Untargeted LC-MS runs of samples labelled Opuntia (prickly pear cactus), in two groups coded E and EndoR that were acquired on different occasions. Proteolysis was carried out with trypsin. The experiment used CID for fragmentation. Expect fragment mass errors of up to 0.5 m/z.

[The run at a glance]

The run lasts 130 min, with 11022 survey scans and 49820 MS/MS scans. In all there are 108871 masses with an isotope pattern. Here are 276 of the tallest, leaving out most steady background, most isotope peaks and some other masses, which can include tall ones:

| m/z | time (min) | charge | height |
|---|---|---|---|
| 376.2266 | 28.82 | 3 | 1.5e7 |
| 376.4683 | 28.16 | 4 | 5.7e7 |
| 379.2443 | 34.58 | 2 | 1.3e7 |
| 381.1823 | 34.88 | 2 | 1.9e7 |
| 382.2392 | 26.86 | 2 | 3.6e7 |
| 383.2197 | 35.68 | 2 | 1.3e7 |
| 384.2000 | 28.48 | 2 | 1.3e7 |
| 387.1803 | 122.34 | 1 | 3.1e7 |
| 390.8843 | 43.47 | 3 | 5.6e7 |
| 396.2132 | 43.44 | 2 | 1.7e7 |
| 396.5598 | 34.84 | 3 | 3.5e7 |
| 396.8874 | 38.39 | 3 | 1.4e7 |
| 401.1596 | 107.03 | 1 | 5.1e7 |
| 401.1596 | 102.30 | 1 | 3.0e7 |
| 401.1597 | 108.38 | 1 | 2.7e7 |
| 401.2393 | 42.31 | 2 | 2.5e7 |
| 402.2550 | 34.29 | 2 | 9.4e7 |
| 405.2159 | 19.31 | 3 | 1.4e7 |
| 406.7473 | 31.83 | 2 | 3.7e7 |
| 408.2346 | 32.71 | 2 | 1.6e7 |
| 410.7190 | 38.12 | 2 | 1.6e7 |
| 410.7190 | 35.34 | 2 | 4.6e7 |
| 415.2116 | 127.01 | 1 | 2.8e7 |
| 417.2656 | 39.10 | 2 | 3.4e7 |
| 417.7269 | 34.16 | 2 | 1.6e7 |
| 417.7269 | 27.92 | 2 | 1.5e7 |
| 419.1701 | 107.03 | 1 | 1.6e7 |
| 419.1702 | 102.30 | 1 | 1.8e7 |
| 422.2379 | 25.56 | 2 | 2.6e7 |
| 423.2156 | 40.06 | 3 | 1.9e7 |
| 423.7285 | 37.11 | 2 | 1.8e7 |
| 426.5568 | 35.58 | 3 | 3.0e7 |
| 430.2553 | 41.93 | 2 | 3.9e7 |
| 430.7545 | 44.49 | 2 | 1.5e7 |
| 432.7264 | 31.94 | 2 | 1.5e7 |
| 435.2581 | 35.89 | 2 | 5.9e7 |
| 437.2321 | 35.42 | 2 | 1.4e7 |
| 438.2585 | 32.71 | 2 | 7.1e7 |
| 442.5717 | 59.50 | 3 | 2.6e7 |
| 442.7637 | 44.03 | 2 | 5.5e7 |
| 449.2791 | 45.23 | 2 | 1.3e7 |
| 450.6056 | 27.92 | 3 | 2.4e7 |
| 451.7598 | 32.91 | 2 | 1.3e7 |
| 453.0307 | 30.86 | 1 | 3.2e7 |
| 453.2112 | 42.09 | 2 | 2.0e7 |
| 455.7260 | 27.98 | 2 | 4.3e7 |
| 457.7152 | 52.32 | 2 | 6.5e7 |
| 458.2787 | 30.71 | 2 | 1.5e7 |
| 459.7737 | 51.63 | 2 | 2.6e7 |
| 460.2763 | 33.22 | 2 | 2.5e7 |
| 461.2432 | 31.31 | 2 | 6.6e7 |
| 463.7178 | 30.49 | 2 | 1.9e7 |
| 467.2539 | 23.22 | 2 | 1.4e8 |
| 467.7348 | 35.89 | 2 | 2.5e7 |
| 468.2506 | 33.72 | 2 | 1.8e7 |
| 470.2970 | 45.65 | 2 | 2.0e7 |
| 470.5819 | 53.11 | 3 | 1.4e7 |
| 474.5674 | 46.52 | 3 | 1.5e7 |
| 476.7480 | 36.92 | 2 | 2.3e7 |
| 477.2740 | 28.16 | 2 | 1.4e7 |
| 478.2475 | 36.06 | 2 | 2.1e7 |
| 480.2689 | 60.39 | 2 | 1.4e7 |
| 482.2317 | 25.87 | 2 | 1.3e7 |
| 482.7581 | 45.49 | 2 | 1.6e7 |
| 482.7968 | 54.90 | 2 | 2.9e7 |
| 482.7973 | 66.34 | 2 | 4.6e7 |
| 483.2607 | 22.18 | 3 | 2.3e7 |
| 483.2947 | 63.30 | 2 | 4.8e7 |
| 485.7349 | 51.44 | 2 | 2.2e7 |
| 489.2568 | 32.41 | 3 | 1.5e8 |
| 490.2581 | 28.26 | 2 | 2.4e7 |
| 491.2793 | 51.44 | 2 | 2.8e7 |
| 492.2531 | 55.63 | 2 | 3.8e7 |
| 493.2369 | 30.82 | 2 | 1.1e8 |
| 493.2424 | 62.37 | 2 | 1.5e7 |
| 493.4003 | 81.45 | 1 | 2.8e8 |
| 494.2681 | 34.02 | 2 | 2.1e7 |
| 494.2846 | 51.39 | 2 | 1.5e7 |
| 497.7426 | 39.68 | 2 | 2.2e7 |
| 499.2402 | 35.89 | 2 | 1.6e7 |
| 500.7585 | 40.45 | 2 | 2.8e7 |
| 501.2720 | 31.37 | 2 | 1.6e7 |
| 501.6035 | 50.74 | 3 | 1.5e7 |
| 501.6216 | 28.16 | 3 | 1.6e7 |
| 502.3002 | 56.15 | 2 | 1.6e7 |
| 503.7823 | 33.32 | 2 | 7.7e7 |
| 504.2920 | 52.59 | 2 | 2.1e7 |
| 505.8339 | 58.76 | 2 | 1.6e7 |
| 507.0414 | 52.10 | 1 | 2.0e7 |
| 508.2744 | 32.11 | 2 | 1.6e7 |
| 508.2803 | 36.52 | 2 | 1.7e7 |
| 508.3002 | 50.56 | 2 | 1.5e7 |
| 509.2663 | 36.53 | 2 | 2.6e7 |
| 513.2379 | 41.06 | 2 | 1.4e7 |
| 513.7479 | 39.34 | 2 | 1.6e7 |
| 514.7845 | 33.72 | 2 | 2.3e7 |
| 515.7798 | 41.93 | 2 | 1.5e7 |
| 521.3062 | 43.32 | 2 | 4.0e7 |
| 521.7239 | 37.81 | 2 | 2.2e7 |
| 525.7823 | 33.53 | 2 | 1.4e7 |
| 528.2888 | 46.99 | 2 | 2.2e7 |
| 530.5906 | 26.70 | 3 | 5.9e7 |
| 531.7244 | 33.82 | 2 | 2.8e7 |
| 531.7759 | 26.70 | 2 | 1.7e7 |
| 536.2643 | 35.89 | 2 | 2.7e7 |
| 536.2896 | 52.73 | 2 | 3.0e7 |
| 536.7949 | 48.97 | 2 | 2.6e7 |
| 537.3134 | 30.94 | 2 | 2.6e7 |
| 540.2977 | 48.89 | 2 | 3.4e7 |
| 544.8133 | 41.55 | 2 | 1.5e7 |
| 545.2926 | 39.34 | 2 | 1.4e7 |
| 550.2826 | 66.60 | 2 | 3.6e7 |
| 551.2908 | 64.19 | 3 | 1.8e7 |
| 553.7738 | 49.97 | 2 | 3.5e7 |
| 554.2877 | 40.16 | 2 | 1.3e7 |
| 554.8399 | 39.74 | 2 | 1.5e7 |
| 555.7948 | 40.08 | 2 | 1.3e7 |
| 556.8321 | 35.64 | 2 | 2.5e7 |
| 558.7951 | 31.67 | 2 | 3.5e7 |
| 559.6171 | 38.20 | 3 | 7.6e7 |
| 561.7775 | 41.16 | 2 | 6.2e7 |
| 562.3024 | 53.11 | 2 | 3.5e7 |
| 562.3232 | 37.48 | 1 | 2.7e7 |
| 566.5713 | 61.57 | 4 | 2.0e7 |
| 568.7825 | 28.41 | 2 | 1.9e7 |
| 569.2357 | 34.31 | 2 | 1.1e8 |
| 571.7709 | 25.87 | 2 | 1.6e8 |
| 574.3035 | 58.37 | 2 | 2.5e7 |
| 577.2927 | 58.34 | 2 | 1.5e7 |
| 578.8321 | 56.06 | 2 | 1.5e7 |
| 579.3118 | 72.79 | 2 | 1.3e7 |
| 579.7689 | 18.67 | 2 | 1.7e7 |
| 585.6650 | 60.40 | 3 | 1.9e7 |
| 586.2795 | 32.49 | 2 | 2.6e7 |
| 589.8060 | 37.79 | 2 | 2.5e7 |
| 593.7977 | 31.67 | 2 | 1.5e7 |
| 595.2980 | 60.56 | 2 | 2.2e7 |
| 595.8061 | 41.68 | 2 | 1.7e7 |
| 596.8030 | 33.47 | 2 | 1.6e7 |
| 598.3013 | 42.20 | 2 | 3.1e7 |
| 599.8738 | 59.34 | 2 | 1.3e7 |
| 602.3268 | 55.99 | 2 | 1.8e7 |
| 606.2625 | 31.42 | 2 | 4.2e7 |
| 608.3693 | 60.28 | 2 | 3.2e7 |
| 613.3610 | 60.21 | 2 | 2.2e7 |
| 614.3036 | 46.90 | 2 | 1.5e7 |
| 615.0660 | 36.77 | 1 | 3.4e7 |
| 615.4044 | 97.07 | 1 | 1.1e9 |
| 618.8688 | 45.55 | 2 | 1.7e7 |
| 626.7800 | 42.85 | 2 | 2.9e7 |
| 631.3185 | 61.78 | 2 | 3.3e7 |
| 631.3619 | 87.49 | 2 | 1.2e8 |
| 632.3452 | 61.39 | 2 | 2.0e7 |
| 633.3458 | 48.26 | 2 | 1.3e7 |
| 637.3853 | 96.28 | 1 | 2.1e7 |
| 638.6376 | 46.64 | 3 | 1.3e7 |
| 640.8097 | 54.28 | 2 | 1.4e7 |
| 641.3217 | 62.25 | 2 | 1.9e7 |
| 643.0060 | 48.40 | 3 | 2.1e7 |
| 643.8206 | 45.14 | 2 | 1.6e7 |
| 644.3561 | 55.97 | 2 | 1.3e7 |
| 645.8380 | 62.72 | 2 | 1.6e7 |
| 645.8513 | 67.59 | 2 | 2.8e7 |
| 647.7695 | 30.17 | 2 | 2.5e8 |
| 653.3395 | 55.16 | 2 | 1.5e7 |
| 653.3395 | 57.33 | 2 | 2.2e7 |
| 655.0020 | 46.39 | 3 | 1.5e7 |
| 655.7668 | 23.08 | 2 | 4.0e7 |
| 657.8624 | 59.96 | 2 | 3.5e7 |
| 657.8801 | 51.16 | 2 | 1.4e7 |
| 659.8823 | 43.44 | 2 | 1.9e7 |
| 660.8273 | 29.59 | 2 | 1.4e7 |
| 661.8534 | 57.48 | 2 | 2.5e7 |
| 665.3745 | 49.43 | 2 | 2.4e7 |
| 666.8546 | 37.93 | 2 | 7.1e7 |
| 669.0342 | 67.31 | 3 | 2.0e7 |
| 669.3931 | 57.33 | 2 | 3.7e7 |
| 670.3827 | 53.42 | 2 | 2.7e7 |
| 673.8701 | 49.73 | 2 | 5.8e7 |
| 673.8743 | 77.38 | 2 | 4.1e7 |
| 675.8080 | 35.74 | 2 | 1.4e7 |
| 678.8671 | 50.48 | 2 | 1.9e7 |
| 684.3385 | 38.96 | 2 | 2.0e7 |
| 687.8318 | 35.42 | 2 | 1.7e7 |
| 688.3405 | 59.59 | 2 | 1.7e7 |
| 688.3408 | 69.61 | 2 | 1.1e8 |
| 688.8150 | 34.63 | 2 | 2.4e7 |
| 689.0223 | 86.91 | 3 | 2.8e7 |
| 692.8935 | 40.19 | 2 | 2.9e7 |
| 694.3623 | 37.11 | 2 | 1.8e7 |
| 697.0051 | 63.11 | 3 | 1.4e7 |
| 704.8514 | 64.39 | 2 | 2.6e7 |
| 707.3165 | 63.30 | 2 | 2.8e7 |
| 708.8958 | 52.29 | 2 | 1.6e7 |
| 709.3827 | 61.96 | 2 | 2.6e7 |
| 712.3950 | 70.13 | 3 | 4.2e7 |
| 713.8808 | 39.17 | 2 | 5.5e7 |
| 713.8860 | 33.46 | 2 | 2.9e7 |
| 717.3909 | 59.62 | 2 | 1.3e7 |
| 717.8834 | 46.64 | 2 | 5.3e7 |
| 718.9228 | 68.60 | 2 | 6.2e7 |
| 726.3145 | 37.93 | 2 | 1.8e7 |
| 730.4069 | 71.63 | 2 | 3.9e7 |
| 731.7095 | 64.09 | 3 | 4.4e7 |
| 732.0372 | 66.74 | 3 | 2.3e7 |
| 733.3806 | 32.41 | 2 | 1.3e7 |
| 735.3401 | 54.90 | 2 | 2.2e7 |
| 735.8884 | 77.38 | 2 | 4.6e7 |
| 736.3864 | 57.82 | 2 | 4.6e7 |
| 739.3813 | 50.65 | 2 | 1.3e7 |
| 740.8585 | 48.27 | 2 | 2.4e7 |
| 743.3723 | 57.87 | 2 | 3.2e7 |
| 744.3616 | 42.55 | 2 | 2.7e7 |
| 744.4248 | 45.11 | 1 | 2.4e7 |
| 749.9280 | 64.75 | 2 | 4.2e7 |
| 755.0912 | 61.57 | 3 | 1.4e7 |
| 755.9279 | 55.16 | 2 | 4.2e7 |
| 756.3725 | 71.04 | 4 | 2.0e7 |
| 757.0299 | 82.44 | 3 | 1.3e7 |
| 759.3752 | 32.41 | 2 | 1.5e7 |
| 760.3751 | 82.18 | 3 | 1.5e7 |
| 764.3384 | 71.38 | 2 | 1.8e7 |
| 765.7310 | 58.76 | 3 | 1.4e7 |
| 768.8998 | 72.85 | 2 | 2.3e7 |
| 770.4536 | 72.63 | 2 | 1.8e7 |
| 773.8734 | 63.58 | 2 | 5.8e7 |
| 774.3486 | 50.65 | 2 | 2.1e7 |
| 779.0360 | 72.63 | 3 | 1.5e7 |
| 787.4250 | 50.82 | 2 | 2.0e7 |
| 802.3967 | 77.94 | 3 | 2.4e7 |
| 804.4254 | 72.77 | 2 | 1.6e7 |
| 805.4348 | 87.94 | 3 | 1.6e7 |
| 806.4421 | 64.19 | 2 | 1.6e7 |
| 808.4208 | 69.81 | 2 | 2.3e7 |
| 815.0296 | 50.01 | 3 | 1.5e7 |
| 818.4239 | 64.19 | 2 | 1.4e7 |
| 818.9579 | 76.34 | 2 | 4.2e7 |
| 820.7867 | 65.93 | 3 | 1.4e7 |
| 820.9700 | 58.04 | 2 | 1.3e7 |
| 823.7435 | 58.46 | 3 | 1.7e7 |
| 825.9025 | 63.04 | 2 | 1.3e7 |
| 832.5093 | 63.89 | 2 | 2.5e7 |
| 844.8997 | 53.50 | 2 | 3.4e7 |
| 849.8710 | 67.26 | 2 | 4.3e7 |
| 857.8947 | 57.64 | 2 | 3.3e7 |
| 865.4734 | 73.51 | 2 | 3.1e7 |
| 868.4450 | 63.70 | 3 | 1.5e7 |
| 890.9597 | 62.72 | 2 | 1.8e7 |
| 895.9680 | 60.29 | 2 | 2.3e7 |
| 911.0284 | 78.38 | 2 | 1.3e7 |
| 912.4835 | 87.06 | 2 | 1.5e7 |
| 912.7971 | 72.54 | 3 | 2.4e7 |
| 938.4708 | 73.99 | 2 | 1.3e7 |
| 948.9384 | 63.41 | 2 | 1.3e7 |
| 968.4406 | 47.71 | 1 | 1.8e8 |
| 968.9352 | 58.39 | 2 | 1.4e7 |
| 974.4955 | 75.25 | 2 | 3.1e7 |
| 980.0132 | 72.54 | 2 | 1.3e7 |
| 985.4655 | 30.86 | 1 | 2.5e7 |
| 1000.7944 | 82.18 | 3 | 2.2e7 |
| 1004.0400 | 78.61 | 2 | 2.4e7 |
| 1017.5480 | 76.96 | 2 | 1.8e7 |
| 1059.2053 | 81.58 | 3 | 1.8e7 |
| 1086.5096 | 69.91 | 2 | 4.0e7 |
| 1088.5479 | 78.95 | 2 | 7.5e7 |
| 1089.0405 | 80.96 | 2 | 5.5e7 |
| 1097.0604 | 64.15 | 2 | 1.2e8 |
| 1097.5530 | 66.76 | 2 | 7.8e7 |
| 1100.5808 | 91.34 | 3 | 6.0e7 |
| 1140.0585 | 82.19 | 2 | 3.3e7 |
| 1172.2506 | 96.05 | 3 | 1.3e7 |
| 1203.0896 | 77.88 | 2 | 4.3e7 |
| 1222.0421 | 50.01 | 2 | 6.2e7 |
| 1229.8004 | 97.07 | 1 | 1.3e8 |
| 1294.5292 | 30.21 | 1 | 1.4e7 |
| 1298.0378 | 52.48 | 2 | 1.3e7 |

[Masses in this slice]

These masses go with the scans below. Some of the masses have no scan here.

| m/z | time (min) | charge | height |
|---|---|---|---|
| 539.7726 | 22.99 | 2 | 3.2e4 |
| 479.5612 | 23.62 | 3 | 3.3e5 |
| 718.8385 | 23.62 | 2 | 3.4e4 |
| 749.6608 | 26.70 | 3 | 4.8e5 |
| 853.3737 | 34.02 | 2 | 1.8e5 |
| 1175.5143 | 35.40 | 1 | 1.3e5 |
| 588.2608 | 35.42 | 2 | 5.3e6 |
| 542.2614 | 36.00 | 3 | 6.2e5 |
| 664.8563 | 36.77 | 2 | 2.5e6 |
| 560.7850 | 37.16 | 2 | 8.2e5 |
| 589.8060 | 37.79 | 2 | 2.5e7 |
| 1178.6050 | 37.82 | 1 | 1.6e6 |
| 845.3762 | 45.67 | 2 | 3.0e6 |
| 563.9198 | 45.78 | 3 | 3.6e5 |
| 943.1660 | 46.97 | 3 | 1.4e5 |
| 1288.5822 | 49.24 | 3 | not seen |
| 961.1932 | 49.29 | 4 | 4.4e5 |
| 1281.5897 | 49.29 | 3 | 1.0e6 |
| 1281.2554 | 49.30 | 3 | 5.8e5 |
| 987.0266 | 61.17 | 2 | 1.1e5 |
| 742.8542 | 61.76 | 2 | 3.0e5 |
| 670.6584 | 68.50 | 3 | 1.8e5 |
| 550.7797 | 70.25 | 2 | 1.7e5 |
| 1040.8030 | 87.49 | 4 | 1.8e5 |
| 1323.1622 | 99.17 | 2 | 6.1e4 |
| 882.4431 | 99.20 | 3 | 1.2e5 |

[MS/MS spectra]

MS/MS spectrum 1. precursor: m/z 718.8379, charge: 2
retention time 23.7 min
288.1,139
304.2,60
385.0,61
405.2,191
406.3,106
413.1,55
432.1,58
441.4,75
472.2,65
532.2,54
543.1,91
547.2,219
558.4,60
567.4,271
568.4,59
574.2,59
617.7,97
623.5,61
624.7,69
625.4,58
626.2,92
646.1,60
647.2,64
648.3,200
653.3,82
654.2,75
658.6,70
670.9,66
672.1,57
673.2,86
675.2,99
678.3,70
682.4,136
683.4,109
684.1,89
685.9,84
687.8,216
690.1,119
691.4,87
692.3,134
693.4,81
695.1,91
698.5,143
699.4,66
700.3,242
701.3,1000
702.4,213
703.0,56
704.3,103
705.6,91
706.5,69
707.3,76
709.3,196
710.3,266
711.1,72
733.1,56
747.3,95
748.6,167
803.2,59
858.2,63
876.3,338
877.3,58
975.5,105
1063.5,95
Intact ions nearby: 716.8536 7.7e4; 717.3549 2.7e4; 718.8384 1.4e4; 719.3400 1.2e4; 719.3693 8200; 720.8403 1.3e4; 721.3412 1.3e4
Fragment annotation: y(3) +EKR (432.1), y(4) +D (547.2), y(5) +T (648.3), y(6) +V (747.3), y(7) +E (876.3), y(8) +V (975.5), y(10)++ +AS (567.4), y(12)++ +GD (653.3), b(7) (690.1), b(6)-H2O (543.1), y(7) 13C (877.3)
Sequence: MGDASVEVTDEKR [99%]

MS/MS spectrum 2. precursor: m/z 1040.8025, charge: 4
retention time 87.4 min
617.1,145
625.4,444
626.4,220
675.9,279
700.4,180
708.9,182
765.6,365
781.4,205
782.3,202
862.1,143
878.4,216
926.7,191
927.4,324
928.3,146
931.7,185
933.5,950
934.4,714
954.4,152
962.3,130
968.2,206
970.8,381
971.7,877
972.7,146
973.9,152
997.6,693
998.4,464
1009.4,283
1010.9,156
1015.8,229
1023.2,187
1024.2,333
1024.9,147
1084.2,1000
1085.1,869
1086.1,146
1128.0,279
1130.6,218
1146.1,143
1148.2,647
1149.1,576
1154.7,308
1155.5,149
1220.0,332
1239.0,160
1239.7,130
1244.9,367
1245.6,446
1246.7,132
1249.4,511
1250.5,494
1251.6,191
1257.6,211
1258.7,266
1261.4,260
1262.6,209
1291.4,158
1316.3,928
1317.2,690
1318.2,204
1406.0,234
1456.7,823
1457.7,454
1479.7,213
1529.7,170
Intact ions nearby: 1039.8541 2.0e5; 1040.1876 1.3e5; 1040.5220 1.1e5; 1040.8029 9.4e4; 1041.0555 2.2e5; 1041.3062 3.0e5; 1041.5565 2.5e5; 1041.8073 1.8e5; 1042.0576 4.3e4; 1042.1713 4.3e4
Fragment annotation: y(10) (1249.4), y(11)++ +T (675.9), y(16)++ (933.5), y(20)++ (1154.7), y(35)+++ (1244.9), b(6) (625.4), b(15)++ (708.9), b(16)++ +L (765.6), b(19)++ +PLL (927.4), b(20)++ +S (970.8), b(22)++ +QV (1084.2), b(23)++ +K (1148.2), b(25)++ +PP (1245.6), b(28)++ +SSF (1406.0), b(29)++ +T (1456.7), b(35)+++ (1220.0), b(36)+++ +L (1257.6), y(6) or b(8) (781.4), y(23)++ or y(37)+++ (1316.3), y(12)-H2O or y(26)++ (1479.7), y(27)++ or b(16) (1529.7), b(6) 13C (626.4), y(10) 13C (1250.5)
Sequence: DVDVPVVGGHAGVTILPLLSQVKPPSSFTPEEINYLTDR [90%]

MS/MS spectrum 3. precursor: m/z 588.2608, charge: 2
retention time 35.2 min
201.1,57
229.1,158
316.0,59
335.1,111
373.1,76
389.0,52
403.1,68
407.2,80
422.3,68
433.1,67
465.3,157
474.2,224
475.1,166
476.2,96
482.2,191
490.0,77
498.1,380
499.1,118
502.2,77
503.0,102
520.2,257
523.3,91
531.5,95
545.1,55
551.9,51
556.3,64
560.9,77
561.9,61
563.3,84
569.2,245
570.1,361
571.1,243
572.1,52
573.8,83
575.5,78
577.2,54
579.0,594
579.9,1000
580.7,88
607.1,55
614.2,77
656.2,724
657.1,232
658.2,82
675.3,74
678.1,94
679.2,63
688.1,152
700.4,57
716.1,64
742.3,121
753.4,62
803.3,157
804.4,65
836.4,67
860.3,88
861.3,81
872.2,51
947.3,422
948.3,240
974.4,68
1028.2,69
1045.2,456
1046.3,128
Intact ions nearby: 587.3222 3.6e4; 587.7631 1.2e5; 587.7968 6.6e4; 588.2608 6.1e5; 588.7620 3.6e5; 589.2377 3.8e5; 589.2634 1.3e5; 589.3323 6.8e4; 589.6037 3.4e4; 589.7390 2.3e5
Fragment annotation: y(2) +C(+57.02)R (335.1), y(3) +Y (498.1), y(4) +A (569.2), y(5) +S (656.2), y(6) +F (803.3), y(7) +G (860.3), y(8) +S (947.3), y(8)++ (474.2), b(2) +ID (229.1), b(3) +S (316.0), b(4) +G (373.1), b(5) +F (520.2), b(6) +S (607.1), y(8)-H2O++ (465.3), b(5)-H2O (502.2), a(2) (201.1), prec-H2O++ (579.0), y(3) 13C (499.1), y(5) 13C (657.1), y(6) 13C (804.4), y(8) 13C (948.3)
Sequence: IDSGFSAYC(+57.02)R [99%]

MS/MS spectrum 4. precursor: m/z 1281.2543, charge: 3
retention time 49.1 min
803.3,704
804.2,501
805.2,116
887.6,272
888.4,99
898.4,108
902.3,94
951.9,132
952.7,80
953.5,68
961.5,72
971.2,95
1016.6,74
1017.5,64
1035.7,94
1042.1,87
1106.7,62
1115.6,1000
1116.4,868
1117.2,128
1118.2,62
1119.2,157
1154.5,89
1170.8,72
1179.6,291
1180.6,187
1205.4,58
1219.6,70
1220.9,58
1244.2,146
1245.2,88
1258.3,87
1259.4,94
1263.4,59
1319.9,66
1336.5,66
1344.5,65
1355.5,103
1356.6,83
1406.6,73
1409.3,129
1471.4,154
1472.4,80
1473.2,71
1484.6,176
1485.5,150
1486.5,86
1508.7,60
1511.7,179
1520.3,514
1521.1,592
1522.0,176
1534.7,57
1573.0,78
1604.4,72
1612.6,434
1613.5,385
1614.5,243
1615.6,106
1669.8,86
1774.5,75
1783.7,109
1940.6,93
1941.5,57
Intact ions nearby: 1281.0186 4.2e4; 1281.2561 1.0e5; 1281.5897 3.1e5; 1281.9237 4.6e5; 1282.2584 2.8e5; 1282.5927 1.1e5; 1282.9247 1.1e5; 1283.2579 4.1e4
Fragment annotation: y(7) (803.3), y(8) +V (902.3), y(11) +SSE (1205.4), y(14) +EEA (1534.7), y(17)++ +PAA (887.6), y(18)++ +E (951.9), y(19)++ +E (1016.6), y(21)++ +PT (1115.6), y(22)++ +Q (1179.6), y(23)++ +E (1244.2), y(25)++ +EA (1344.5), y(29)++ (1573.0), b(9) (898.4), b(13) (1355.5), b(14) +E (1484.6), b(15) +Q (1612.6), b(21)++ (1119.2), b(22)++ +A (1154.5), b(27)++ (1406.6), b(29)++ +EV (1520.3), b(31)++ +PA (1604.4), b(34)++ +EKT (1783.7), y(12)-NH3 (1259.4), b(18)-H2O++ (961.5), b(13) 13C (1356.6), b(14) 13C (1485.5), b(15) 13C (1613.5)
Sequence: AVVEEAVEAKEEAEQPTEEPAAEEASSEVPAEKTEE [99%]

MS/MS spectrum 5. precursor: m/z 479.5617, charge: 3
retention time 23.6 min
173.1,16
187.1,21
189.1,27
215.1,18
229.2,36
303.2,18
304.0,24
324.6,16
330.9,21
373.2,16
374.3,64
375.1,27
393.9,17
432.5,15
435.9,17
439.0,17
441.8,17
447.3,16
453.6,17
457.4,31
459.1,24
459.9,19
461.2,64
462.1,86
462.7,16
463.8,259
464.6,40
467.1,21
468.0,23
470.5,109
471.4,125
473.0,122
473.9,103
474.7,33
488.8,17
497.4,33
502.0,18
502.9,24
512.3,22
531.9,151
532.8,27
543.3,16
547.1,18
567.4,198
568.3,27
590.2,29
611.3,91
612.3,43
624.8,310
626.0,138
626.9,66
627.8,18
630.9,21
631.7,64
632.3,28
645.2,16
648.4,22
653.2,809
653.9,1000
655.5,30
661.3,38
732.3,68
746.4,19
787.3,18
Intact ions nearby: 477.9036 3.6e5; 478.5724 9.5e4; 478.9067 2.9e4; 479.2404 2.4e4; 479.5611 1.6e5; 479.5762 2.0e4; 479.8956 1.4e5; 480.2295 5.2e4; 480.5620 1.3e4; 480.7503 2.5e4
The same neutral mass as scan 1, at another charge and at about the same time. The peaks in common include scan 1's y(5), y(10)++ and y(12)++.
Fragment annotation: y(5) (648.4), y(6)++ +V (374.3), y(9)++ +SVE (531.9), y(10)++ +A (567.4), y(11)++ +D (624.8), y(12)++ +G (653.2), b(2) +MG (189.1), b(3) +D (304.0), b(5) +AS (462.1)
Sequence: MGDASVEVTDEKR [99%]

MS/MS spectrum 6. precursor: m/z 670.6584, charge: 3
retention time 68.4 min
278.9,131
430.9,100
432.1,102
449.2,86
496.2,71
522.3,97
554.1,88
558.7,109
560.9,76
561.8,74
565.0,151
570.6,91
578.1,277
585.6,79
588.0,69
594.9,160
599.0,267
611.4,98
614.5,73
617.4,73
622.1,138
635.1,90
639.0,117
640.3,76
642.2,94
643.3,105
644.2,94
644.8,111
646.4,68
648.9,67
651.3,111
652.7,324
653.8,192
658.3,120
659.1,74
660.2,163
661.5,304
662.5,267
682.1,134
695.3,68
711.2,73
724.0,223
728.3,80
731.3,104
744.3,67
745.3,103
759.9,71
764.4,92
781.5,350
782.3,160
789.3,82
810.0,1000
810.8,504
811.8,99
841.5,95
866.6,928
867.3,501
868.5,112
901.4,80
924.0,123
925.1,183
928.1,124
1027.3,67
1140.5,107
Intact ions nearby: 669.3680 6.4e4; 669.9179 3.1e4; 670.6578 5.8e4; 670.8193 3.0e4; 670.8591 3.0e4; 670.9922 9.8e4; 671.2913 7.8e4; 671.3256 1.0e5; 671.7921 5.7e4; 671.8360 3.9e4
Fragment annotation: y(4) (432.1), y(6) +VE (660.2), y(7) +A (731.3), y(9) +GI (901.4), y(12)++ +GHF (622.1), y(13)++ +F (695.3), y(14)++ +G (724.0), y(15)++ +N(+0.98) (781.5), y(16)++ +G (810.0), y(17)++ +I (866.6), b(2) +YD (278.9), b(4) +IG (449.2), b(12)++ (640.3), y(6)-NH3 (643.3)
Sequence: YDIGN(+0.98)GFGHFGIAVEDVAK [95%]

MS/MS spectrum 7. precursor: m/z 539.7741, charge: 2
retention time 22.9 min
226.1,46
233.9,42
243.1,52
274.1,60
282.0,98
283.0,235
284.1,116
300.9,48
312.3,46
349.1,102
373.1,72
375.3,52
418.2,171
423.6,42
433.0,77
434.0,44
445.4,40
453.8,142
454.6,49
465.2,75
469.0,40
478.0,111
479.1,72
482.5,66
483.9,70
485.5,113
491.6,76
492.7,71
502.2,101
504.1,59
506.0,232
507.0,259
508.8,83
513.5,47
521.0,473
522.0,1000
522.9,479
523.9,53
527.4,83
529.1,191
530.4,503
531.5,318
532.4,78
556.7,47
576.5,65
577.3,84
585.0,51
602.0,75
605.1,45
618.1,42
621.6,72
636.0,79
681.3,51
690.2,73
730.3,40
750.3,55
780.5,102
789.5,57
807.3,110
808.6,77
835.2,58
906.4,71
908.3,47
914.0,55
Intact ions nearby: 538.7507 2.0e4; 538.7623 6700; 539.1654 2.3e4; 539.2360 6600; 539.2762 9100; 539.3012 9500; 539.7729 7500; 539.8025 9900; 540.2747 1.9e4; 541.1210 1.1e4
Fragment annotation: y(3) +SSR (349.1), y(4) +E (478.0), y(5) +V (577.3), y(7) +TE (807.3), y(8) +V (906.4), y(8)++ (453.8), b(4) (373.1), b(5) +E (502.2), b(7) +VE (730.3), prec-H2O++ (530.4)
Sequence: TAVTEVESSR [98%]

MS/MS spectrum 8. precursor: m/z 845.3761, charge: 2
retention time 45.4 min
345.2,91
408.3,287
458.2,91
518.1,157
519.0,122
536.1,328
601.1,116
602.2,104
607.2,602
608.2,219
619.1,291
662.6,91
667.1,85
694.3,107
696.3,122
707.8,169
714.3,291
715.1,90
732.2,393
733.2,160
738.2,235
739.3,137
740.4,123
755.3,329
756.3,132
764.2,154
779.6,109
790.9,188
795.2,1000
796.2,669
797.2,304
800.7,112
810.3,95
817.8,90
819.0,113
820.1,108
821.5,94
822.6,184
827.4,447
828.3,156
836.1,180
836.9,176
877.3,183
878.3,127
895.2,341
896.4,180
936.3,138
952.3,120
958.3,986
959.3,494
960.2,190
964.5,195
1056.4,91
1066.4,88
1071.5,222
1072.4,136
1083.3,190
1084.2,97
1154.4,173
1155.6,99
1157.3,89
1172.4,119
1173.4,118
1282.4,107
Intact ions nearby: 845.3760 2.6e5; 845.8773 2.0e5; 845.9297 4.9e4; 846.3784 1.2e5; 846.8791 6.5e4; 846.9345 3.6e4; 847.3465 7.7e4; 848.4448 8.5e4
Fragment annotation: y(4) (536.1), y(5) +A (607.2), y(6) +M (738.2), y(7) +G (795.2), y(8) +Y (958.3), y(9) +L (1071.5), y(10) +T (1172.4), b(5) (518.1), b(6) +T (619.1), b(7) +L (732.2), b(8) +Y (895.2), b(9) +G (952.3), b(10) +M (1083.3), b(11) +A (1154.4), b(12) +Q (1282.4), b(6)-H2O (601.1), b(7)-H2O (714.3), b(8)-H2O (877.3), prec-H2O++ (836.1), y(5) 13C (608.2), b(7)-H2O 13C (715.1), b(7) 13C (733.2), y(6) 13C (739.3), b(8)-H2O 13C (878.3), y(8) 13C (959.3), y(9) 13C (1072.4), b(10) 13C (1084.2), b(11) 13C (1155.6)
Sequence: LSDSDTLYGMAQC(+57.02)TK [99%]

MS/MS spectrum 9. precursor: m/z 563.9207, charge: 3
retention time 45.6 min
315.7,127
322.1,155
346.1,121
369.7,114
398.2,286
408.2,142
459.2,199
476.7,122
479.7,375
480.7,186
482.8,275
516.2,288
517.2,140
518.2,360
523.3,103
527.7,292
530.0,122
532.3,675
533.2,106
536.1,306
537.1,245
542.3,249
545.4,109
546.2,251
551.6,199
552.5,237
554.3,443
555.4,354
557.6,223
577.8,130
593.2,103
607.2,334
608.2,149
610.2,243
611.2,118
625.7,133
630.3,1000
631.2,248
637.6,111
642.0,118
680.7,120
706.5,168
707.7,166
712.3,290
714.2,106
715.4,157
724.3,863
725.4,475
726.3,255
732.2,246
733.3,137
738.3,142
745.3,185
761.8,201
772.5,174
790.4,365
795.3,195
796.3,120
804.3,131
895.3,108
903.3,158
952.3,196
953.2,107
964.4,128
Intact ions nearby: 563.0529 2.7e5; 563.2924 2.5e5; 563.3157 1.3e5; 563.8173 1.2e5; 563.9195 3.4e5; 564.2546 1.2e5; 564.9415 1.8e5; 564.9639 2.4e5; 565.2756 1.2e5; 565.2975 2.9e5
Same neutral mass as scan 8, at another charge and at about the same time. Shared peaks include scan 8's b(5), b(7), b(8), b(9), y(4), y(5), y(6) and y(7).
Fragment annotation: y(3) +C(+57.02)TK (408.2), y(4) +Q (536.1), y(5) +A (607.2), y(6) +M (738.3), y(7) +G (795.3), y(7)++ (398.2), y(8)++ +Y (479.7), y(13)++ (745.3), b(5) (518.2), b(7) +TL (732.2), b(8) +Y (895.3), b(9) +G (952.3), b(9)++ (476.7), b(10)++ +M (542.3), b(12)++ +AQ (642.0), b(14)++ +C(+57.02)T (772.5), b(11)++ or y(10)-H2O++ (577.8), y(5) 13C (608.2), b(7) 13C (733.3), y(7) 13C (796.3), b(9) 13C (953.2)
Sequence: LSDSDTLYGMAQC(+57.02)TK [98%]

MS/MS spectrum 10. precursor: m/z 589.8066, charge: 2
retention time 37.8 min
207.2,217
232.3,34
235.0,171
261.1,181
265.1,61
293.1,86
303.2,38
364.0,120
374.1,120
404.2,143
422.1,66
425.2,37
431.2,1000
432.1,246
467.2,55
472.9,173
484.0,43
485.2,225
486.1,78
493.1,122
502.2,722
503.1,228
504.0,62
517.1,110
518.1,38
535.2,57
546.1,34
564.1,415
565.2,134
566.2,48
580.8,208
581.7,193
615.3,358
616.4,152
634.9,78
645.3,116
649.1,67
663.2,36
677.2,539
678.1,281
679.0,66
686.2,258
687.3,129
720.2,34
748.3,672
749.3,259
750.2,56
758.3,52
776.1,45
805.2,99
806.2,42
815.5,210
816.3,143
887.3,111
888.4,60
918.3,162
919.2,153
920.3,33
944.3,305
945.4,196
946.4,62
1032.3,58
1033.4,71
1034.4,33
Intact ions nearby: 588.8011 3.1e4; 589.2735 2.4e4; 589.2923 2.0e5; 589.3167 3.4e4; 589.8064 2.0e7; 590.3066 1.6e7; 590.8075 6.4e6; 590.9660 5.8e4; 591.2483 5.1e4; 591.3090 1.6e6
Fragment annotation: y(2) +NK (261.1), y(3) +L (374.1), y(4) +G (431.2), y(5) +A (502.2), y(6) +I (615.3), y(7) +A (686.2), y(8) +E (815.5), y(9) +E (944.3), y(9)++ (472.9), b(2) +AY (235.0), b(3) +E (364.0), b(4) +E (493.1), b(5) +A (564.1), b(6) +I (677.2), b(7) +A (748.3), b(8) +G (805.2), b(9) +L (918.3), b(10) +N (1032.3), y(5)-NH3 (485.2), b(5)-H2O (546.1), a(7) (720.2), prec-H2O++ (580.8), y(4) 13C (432.1), y(5)-NH3 13C (486.1), y(5) 13C (503.1), b(5) 13C (565.2), y(6) 13C (616.4), b(6) 13C (678.1), y(7) 13C (687.3), b(7) 13C (749.3), b(8) 13C (806.2), y(8) 13C (816.3), y(9) 13C (945.4)
Sequence: AYEEAIAGLNK [99%]

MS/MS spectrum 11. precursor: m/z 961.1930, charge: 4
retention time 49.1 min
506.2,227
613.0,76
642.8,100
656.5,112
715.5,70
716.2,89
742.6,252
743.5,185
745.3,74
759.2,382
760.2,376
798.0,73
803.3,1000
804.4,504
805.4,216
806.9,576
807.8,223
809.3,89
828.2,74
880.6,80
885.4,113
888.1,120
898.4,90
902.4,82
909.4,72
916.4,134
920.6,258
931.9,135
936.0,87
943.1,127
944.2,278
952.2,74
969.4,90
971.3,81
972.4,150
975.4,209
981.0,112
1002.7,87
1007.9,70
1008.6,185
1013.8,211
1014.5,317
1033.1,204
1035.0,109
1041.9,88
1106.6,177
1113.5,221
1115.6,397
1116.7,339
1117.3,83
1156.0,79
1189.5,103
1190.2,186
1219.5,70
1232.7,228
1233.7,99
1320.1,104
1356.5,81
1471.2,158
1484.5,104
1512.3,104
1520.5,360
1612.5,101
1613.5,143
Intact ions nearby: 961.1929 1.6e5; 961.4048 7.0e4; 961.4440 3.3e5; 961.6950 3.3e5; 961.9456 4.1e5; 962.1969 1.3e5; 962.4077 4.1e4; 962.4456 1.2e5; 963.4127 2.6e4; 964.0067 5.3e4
The same neutral mass as scan 4, in a different charge state and at about the same time. The peaks in common include that scan's b(9), b(14), b(29)++, y(7), y(8), y(18)++ and y(21)++.
Fragment annotation: y(4) (506.2), y(7) +PAE (803.3), y(8) +V (902.4), y(18)++ (952.2), y(21)++ +PTE (1115.6), b(9) (898.4), b(12)++ +KEE (642.8), b(14) +AE (1484.5), b(15)++ +Q (806.9), b(19)++ (1035.0), b(23)++ (1219.5), b(29)++ (1520.5), b(34)+++ (1189.5), y(8)-NH3 (885.4), y(9)-NH3 (1014.5), y(18)-H2O++ (943.1), y(21)-H2O++ (1106.6), b(9)-H2O (880.6), b(10)-H2O (1008.6), y(7) 13C (804.4)
Sequence: AVVEEAVEAKEEAEQPTEEPAAEEASSEVPAEKTEE [90%]

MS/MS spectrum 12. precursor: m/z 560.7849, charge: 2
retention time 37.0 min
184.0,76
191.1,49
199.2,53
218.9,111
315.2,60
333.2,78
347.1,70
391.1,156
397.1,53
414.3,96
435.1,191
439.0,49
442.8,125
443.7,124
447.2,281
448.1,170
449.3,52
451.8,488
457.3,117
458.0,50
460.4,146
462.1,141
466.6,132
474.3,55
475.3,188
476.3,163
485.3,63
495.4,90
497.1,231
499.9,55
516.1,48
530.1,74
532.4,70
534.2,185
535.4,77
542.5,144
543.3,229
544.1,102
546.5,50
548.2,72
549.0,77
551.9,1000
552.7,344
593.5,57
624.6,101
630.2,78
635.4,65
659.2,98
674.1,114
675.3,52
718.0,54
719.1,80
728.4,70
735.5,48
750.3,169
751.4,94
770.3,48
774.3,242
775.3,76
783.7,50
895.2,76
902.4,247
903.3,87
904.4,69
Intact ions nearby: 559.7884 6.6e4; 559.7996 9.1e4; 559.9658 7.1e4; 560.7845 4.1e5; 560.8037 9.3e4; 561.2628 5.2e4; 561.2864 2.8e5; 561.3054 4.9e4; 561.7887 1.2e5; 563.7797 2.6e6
Fragment annotation: y(4) (447.2), y(6) +VI (659.2), y(7) +D (774.3), y(8) +Q (902.4), y(8)++ (451.8), b(2) +AF (218.9), b(3) +Q (347.1), b(4) +D (462.1), b(7)-H2O (770.3), a(2) (191.1), prec-H2O++ (551.9), y(7) 13C (775.3), y(8) 13C (903.3)
Sequence: AFQDVINEGK [70%]

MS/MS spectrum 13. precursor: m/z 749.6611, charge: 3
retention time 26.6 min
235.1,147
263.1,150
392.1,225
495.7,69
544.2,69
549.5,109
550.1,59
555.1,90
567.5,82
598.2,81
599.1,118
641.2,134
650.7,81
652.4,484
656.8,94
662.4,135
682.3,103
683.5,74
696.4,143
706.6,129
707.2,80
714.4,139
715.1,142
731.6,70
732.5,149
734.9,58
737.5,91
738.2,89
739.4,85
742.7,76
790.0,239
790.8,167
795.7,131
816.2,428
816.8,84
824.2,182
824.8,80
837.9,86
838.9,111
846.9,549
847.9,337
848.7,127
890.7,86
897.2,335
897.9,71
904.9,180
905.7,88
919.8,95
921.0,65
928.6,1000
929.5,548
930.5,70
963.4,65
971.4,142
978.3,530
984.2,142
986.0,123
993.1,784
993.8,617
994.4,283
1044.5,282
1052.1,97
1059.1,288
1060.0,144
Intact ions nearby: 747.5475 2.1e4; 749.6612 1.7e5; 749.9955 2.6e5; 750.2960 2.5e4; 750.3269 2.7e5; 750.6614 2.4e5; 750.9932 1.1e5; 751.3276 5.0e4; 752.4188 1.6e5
Fragment annotation: y(9)++ (567.5), y(11)++ +TQ (682.3), y(13)++ +SE (790.0), y(14)++ +N (846.9), y(15)++ +Y (928.6), y(16)++ +E (993.1), b(2) +DF (263.1), b(3) +E (392.1), b(4) +Y (555.1), b(6)-H2O (738.2), a(2) (235.1)
Sequence: DFEYNSETQESQKQEQEK [90%]

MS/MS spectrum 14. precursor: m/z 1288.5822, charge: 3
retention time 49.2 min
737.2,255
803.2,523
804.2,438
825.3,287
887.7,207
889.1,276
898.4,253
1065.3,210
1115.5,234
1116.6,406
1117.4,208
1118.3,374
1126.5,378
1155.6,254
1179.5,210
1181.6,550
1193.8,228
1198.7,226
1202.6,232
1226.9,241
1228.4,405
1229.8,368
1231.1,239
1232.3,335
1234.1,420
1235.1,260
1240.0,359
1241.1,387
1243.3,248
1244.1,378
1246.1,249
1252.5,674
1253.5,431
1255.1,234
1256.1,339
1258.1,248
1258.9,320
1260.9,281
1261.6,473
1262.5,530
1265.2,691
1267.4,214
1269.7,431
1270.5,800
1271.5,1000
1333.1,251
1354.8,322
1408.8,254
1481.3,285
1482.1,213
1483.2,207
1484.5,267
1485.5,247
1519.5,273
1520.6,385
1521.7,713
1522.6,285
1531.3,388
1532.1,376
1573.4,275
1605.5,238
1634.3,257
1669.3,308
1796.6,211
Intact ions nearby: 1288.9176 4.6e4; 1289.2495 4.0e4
Fragment annotation: y(7) (803.2), y(10) +SEV (1118.3), y(15) (1605.5), y(17)++ +PA (887.7), y(21)++ (1115.5), y(22)++ +Q (1179.5), y(23)++ +E (1244.1), y(28)++ (1519.5), y(35)+++ (1265.2), b(9) (898.4), b(11) +KE (1155.6), b(23)++ (1229.8), b(29)++ (1531.3)
Sequence: AVVEEAVEAKEEAEQPTEEPAAEEASSEVPAEKTEE and a sodium ion in place of a proton (+21.982 Da), position not fixed by the fragments [40%]

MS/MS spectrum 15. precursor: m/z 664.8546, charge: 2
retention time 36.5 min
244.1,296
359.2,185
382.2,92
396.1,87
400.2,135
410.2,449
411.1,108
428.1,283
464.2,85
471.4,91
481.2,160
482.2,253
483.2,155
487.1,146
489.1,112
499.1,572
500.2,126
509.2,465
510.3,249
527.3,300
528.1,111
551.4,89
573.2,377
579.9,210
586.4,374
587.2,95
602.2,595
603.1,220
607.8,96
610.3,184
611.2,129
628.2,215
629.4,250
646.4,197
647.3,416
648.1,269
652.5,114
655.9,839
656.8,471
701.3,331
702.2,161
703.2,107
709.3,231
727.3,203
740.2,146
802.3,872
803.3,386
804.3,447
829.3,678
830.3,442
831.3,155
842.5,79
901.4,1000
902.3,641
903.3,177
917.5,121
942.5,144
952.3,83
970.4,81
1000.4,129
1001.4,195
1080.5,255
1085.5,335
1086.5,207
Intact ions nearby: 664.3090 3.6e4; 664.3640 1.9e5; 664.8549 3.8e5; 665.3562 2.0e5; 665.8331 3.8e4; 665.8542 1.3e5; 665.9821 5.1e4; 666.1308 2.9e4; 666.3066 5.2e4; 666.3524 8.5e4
Fragment annotation: y(2) +PK (244.1), y(3) +D (359.2), y(4) +Q (487.1), y(5) +D (602.2), y(6) +V (701.3), y(7) +T (802.3), y(8) +V (901.4), y(9) +V (1000.4), y(10)++ +T (551.4), y(11)++ +G (579.9), b(5) (428.1), b(6) +V (527.3), b(7) +T (628.2), b(8) +V (727.3), b(9) +D (842.5), b(10) +Q (970.4), b(11) +D (1085.5), b(5)-H2O (410.2), b(7)-H2O (610.3), b(8)-H2O (709.3), a(5) (400.2), a(10) (942.5), prec-H2O++ (655.9), b(5)-H2O 13C (411.1), b(6) 13C (528.1), y(5) 13C (603.1), y(6) 13C (702.2), y(7) 13C (803.3), y(8) 13C (902.3), b(11) 13C (1086.5)
Sequence: GIGTVVTVDQDPK [99%]

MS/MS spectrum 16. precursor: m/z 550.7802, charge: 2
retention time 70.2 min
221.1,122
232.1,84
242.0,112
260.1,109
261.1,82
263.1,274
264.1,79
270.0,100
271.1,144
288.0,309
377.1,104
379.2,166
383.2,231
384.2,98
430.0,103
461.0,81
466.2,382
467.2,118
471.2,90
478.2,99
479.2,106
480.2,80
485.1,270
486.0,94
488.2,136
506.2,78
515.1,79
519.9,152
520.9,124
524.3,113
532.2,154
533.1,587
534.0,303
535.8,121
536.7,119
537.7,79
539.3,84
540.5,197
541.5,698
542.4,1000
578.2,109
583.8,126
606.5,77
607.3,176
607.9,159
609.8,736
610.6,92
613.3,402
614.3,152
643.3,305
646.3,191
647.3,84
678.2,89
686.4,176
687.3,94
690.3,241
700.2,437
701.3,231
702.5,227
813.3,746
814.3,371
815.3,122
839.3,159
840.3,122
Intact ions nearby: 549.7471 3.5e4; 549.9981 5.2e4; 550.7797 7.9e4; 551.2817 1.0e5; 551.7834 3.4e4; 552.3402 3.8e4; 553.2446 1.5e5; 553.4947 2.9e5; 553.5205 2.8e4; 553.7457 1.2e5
Fragment annotation: y(2) +GR (232.1), y(3) +F (379.2), y(4) +S (466.2), y(5) +F (613.3), y(6) +S (700.2), y(7) +L (813.3), b(2) +WT (288.0), b(4) +LS (488.2), b(2)-H2O (270.0), b(3)-H2O (383.2), a(2) (260.1), prec-H2O++ (541.5), y(4) 13C (467.2), y(5) 13C (614.3), y(6) 13C (701.3), y(7) 13C (814.3)
Sequence: WTLSFSFGR [99%]

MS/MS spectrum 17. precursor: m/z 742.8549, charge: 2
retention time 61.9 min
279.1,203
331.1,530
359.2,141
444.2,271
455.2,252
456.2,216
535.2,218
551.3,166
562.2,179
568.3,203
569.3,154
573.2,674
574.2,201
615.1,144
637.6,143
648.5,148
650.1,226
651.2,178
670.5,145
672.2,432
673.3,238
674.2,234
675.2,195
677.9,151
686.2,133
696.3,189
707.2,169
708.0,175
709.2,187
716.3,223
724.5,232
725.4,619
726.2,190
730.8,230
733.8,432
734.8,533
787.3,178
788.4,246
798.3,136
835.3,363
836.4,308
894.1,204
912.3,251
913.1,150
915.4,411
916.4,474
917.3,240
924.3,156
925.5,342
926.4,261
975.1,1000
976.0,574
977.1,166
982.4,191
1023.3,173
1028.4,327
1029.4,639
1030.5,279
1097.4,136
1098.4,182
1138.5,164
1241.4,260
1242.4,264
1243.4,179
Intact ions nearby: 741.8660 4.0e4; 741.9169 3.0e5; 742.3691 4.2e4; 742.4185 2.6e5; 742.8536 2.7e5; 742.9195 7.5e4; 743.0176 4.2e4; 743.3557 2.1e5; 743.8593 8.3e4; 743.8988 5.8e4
Fragment annotation: y(3) +GVR (331.1), y(4) +L (444.2), y(5) +E (573.2), y(6) +V (672.2), y(7) +Y (835.3), y(8) +F (982.4), y(9) +D (1097.4), y(11) +GS (1241.4), b(6) (650.1), b(8) +YV (912.3), b(9)-H2O (1023.3), prec-H2O++ (733.8), prec-NH3++ (734.8), y(5) 13C (574.2), y(6) 13C (673.3), b(8) 13C (913.1)
Sequence: DQGSDFYVELGVR [99%]

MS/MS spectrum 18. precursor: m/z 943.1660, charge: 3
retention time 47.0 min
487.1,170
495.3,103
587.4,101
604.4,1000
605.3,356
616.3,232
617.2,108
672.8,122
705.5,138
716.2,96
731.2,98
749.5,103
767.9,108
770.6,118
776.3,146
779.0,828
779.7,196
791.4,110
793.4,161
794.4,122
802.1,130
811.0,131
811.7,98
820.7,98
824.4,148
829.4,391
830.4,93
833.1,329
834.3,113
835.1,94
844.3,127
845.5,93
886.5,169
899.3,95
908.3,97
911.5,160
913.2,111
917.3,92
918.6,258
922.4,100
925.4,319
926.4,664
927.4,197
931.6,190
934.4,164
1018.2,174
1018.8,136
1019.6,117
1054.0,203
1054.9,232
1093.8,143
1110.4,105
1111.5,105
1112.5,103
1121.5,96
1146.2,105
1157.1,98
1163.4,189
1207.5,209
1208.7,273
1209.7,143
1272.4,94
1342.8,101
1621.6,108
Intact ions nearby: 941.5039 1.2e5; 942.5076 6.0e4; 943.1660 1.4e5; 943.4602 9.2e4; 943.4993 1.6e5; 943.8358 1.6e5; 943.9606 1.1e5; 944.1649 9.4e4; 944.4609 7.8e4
Fragment annotation: y(5) (587.4), y(6) +E (716.2), y(7) +I (829.4), y(8) +P (926.4), y(10) +PS (1110.4), y(11) +P (1207.5), y(11)++ (604.4), y(16)++ (833.1), y(20)++ (1018.2), b(8) (793.4), b(12) (1163.4), b(17)++ (811.0), b(8)-NH3 (776.3), b(19)++ or y(8)-H2O (908.3), y(7) 13C (830.4), y(8) 13C (927.4)
Sequence: QVKPVAVAPDGTPASDSPPSPIEAQIQK [90%]

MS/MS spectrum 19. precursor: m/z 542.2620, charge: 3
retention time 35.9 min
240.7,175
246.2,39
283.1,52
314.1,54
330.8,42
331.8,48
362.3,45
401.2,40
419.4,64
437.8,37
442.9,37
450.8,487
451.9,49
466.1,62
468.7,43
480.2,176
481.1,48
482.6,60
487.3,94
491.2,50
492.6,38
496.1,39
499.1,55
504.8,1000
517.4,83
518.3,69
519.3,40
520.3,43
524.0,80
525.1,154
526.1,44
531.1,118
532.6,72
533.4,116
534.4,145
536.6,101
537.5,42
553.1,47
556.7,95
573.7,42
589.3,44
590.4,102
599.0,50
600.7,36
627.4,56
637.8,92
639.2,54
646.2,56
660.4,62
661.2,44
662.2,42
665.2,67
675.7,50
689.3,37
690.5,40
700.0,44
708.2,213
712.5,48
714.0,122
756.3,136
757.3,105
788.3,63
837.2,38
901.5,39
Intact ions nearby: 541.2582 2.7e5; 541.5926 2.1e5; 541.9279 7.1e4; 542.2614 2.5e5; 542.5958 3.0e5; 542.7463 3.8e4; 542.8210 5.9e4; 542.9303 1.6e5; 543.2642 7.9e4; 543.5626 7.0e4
Fragment annotation: y(2) +AR (246.2), y(4) +PH (480.2), y(4)++ (240.7), y(9)++ (533.4), y(12)++ +SFD (708.2), y(13)++ +P (756.3), y(13)+++ (504.8), b(6) (689.3), b(7) +V (788.3), prec-H2O+++ (536.6), y(4) 13C (481.1)
Sequence: IPSFDEVNQDPHAR [99%]

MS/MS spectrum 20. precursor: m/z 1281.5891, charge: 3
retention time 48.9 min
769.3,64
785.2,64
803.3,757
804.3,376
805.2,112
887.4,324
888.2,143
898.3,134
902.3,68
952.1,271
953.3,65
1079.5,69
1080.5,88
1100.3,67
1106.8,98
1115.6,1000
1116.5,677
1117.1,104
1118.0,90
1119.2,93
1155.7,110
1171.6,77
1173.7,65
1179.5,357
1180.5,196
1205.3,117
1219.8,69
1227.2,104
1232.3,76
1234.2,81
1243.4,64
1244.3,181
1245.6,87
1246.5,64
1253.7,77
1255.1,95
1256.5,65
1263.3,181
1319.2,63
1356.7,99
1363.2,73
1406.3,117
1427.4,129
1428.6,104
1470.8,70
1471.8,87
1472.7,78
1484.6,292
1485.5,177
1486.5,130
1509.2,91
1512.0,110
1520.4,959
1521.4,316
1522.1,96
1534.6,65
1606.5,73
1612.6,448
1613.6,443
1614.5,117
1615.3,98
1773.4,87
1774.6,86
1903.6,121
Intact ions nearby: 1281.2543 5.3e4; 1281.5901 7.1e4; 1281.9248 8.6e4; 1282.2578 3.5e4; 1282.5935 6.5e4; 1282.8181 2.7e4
Fragment annotation: y(7) (803.3), y(8) +V (902.3), y(11) +SSE (1205.3), y(14) +EEA (1534.6), y(17)++ +PAA (887.4), y(18)++ +E (952.1), y(21)++ +PTE (1115.6), y(22)++ +Q (1179.5), y(23)++ +E (1244.3), b(9) (898.3), b(14) (1484.6), b(15) +Q (1612.6), b(21)++ (1119.2), b(25)++ (1319.2), b(27)++ +SS (1406.3), b(28)++ +E (1470.8), b(29)++ +V (1520.4), b(33)+++ (1155.7), y(7)-H2O (785.2), a(12) (1256.5), y(21)-NH3++ or y(21)-H2O++ (1106.8), y(7) 13C (804.3), b(14) 13C (1485.5), b(15) 13C (1613.6)
Sequence: AVVEEAVEAKEEAEQPTEEPAAEEASSEVPAEKTEE as its M+1 isotope [90%]

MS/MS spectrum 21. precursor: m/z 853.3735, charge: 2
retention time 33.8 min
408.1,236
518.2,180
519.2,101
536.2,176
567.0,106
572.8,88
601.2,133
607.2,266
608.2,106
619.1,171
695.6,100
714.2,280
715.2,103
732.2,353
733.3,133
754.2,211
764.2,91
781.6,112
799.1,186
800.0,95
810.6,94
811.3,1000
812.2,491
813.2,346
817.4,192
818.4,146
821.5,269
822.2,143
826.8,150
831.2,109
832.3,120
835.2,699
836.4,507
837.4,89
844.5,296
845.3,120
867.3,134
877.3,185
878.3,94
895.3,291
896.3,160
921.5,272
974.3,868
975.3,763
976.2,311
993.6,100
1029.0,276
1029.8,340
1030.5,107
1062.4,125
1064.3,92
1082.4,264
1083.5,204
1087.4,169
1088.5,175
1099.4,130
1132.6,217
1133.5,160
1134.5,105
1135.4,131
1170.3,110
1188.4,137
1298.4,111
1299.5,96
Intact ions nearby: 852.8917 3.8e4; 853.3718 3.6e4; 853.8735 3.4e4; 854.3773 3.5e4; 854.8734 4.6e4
Against scan 9, the neutral mass is about 15.99 Da heavier. The peaks in common include scan 9's b(7), b(8), y(3), y(4) and y(5). Moved by the same mass: that scan's y(6) to 754.2, y(7) to 811.3.
Fragment annotation: y(3) +C(+57.02)TK (408.1), y(4) +Q (536.2), y(5) +A (607.2), y(6) +M(+15.99) (754.2), y(7) +G (811.3), y(8) +Y (974.3), y(9) +L (1087.4), y(10) +T (1188.4), b(6) (619.1), b(7) +L (732.2), b(8) +Y (895.3), b(10) +GM(+15.99) (1099.4), b(11) +A (1170.3), b(12) +Q (1298.4), b(6)-H2O (601.2), b(7)-H2O (714.2), b(8)-H2O (877.3), b(5) or y(4)-H2O (518.2), prec-H2O++ (844.5), y(5) 13C (608.2), b(7)-H2O 13C (715.2), b(7) 13C (733.3), y(7) 13C (812.2), b(8)-H2O 13C (878.3), b(8) 13C (896.3), b(12) 13C (1299.5)
Sequence: LSDSDTLYGM(+15.99)AQC(+57.02)TK [99%]

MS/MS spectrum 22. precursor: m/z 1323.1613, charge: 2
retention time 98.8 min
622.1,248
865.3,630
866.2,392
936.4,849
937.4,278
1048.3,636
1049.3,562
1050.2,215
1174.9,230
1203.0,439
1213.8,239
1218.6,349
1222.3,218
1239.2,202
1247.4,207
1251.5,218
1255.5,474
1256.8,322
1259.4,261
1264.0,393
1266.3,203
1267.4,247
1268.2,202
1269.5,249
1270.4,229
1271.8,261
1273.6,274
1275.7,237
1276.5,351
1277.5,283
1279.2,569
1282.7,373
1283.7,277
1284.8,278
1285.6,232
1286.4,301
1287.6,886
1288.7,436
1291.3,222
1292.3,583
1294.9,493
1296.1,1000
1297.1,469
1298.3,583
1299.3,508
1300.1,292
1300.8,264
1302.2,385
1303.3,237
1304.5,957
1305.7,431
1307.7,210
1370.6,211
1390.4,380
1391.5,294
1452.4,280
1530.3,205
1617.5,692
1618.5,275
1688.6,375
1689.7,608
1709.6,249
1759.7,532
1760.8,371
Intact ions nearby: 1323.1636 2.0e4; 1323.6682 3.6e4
Fragment annotation: y(5) (622.1), y(7) +GW (865.3), y(8) +A (936.4), y(11) +NLL (1276.5), y(12) +N (1390.4), y(14) +NI (1617.5), y(15) +A (1688.6), y(16) +A (1759.7), y(24)++ (1222.3), y(25)++ +S (1266.3), b(14) (1255.5), b(18) (1709.6), y(11)-NH3 (1259.4), y(7) 13C (866.2), y(8) 13C (937.4), y(11) 13C (1277.5), y(12) 13C (1391.5), y(14) 13C (1618.5), y(16) 13C (1760.8)
Sequence: NSGMADGGPVAANINNLLAGWTQVFK [90%]

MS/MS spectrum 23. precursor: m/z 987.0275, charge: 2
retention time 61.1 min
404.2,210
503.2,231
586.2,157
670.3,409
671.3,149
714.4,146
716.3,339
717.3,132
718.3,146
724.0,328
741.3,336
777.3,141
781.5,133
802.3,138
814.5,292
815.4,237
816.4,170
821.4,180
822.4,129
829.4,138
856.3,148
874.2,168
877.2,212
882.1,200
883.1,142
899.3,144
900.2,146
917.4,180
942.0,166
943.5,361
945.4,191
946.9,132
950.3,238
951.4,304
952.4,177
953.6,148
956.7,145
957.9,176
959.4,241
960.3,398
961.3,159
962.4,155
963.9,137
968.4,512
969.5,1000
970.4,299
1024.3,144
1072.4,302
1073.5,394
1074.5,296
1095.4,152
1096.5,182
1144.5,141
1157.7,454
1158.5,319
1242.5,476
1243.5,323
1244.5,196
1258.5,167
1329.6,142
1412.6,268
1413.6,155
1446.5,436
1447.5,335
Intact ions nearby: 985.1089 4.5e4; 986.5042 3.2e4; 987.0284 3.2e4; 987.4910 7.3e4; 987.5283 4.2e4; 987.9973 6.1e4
Fragment annotation: y(3) +TQR (404.2), y(4) +V (503.2), y(6) +NV (716.3), y(7) +I (829.4), y(8) +N (943.5), y(9) +E (1072.4), y(11) +GL (1242.5), y(13) +GL (1412.6), y(15)++ +TQ (821.4), y(17)++ +PY (951.4), b(11) (1144.5), y(6) 13C (717.3), y(11) 13C (1243.5), y(13) 13C (1413.6)
Sequence: APYTQGLGLENINVVTQR [99%]

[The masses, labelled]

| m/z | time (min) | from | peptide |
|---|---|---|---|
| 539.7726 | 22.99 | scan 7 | TAVTEVESSR |
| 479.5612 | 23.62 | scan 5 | MGDASVEVTDEKR |
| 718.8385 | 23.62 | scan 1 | MGDASVEVTDEKR |
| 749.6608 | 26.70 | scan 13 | DFEYNSETQESQKQEQEK |
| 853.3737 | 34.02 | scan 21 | LSDSDTLYGM(+15.99)AQC(+57.02)TK |
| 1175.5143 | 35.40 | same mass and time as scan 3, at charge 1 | IDSGFSAYC(+57.02)R |
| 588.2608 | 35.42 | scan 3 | IDSGFSAYC(+57.02)R |
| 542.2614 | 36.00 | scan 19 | IPSFDEVNQDPHAR |
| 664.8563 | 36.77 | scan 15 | GIGTVVTVDQDPK |
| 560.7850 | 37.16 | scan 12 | AFQDVINEGK (uncertain) |
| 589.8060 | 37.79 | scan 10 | AYEEAIAGLNK |
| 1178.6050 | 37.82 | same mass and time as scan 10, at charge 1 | AYEEAIAGLNK |
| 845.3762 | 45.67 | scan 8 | LSDSDTLYGMAQC(+57.02)TK |
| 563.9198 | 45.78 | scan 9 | LSDSDTLYGMAQC(+57.02)TK |
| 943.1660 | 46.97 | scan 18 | QVKPVAVAPDGTPASDSPPSPIEAQIQK |
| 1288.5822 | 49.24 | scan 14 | AVVEEAVEAKEEAEQPTEEPAAEEASSEVPAEKTEE, carrying a sodium ion in place of a proton (+21.982 Da) at an undetermined site (only a guess) |
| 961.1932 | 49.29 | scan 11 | AVVEEAVEAKEEAEQPTEEPAAEEASSEVPAEKTEE |
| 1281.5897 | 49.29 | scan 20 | AVVEEAVEAKEEAEQPTEEPAAEEASSEVPAEKTEE as its M+1 isotope |
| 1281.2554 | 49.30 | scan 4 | AVVEEAVEAKEEAEQPTEEPAAEEASSEVPAEKTEE |
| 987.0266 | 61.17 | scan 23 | APYTQGLGLENINVVTQR |
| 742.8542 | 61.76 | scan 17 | DQGSDFYVELGVR |
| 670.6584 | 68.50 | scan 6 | YDIGN(+0.98)GFGHFGIAVEDVAK |
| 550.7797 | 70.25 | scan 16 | WTLSFSFGR |
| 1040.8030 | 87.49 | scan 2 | DVDVPVVGGHAGVTILPLLSQVKPPSSFTPEEINYLTDR |
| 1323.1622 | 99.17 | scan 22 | NSGMADGGPVAANINNLLAGWTQVFK |
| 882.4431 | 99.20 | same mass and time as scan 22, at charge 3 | NSGMADGGPVAANINNLLAGWTQVFK |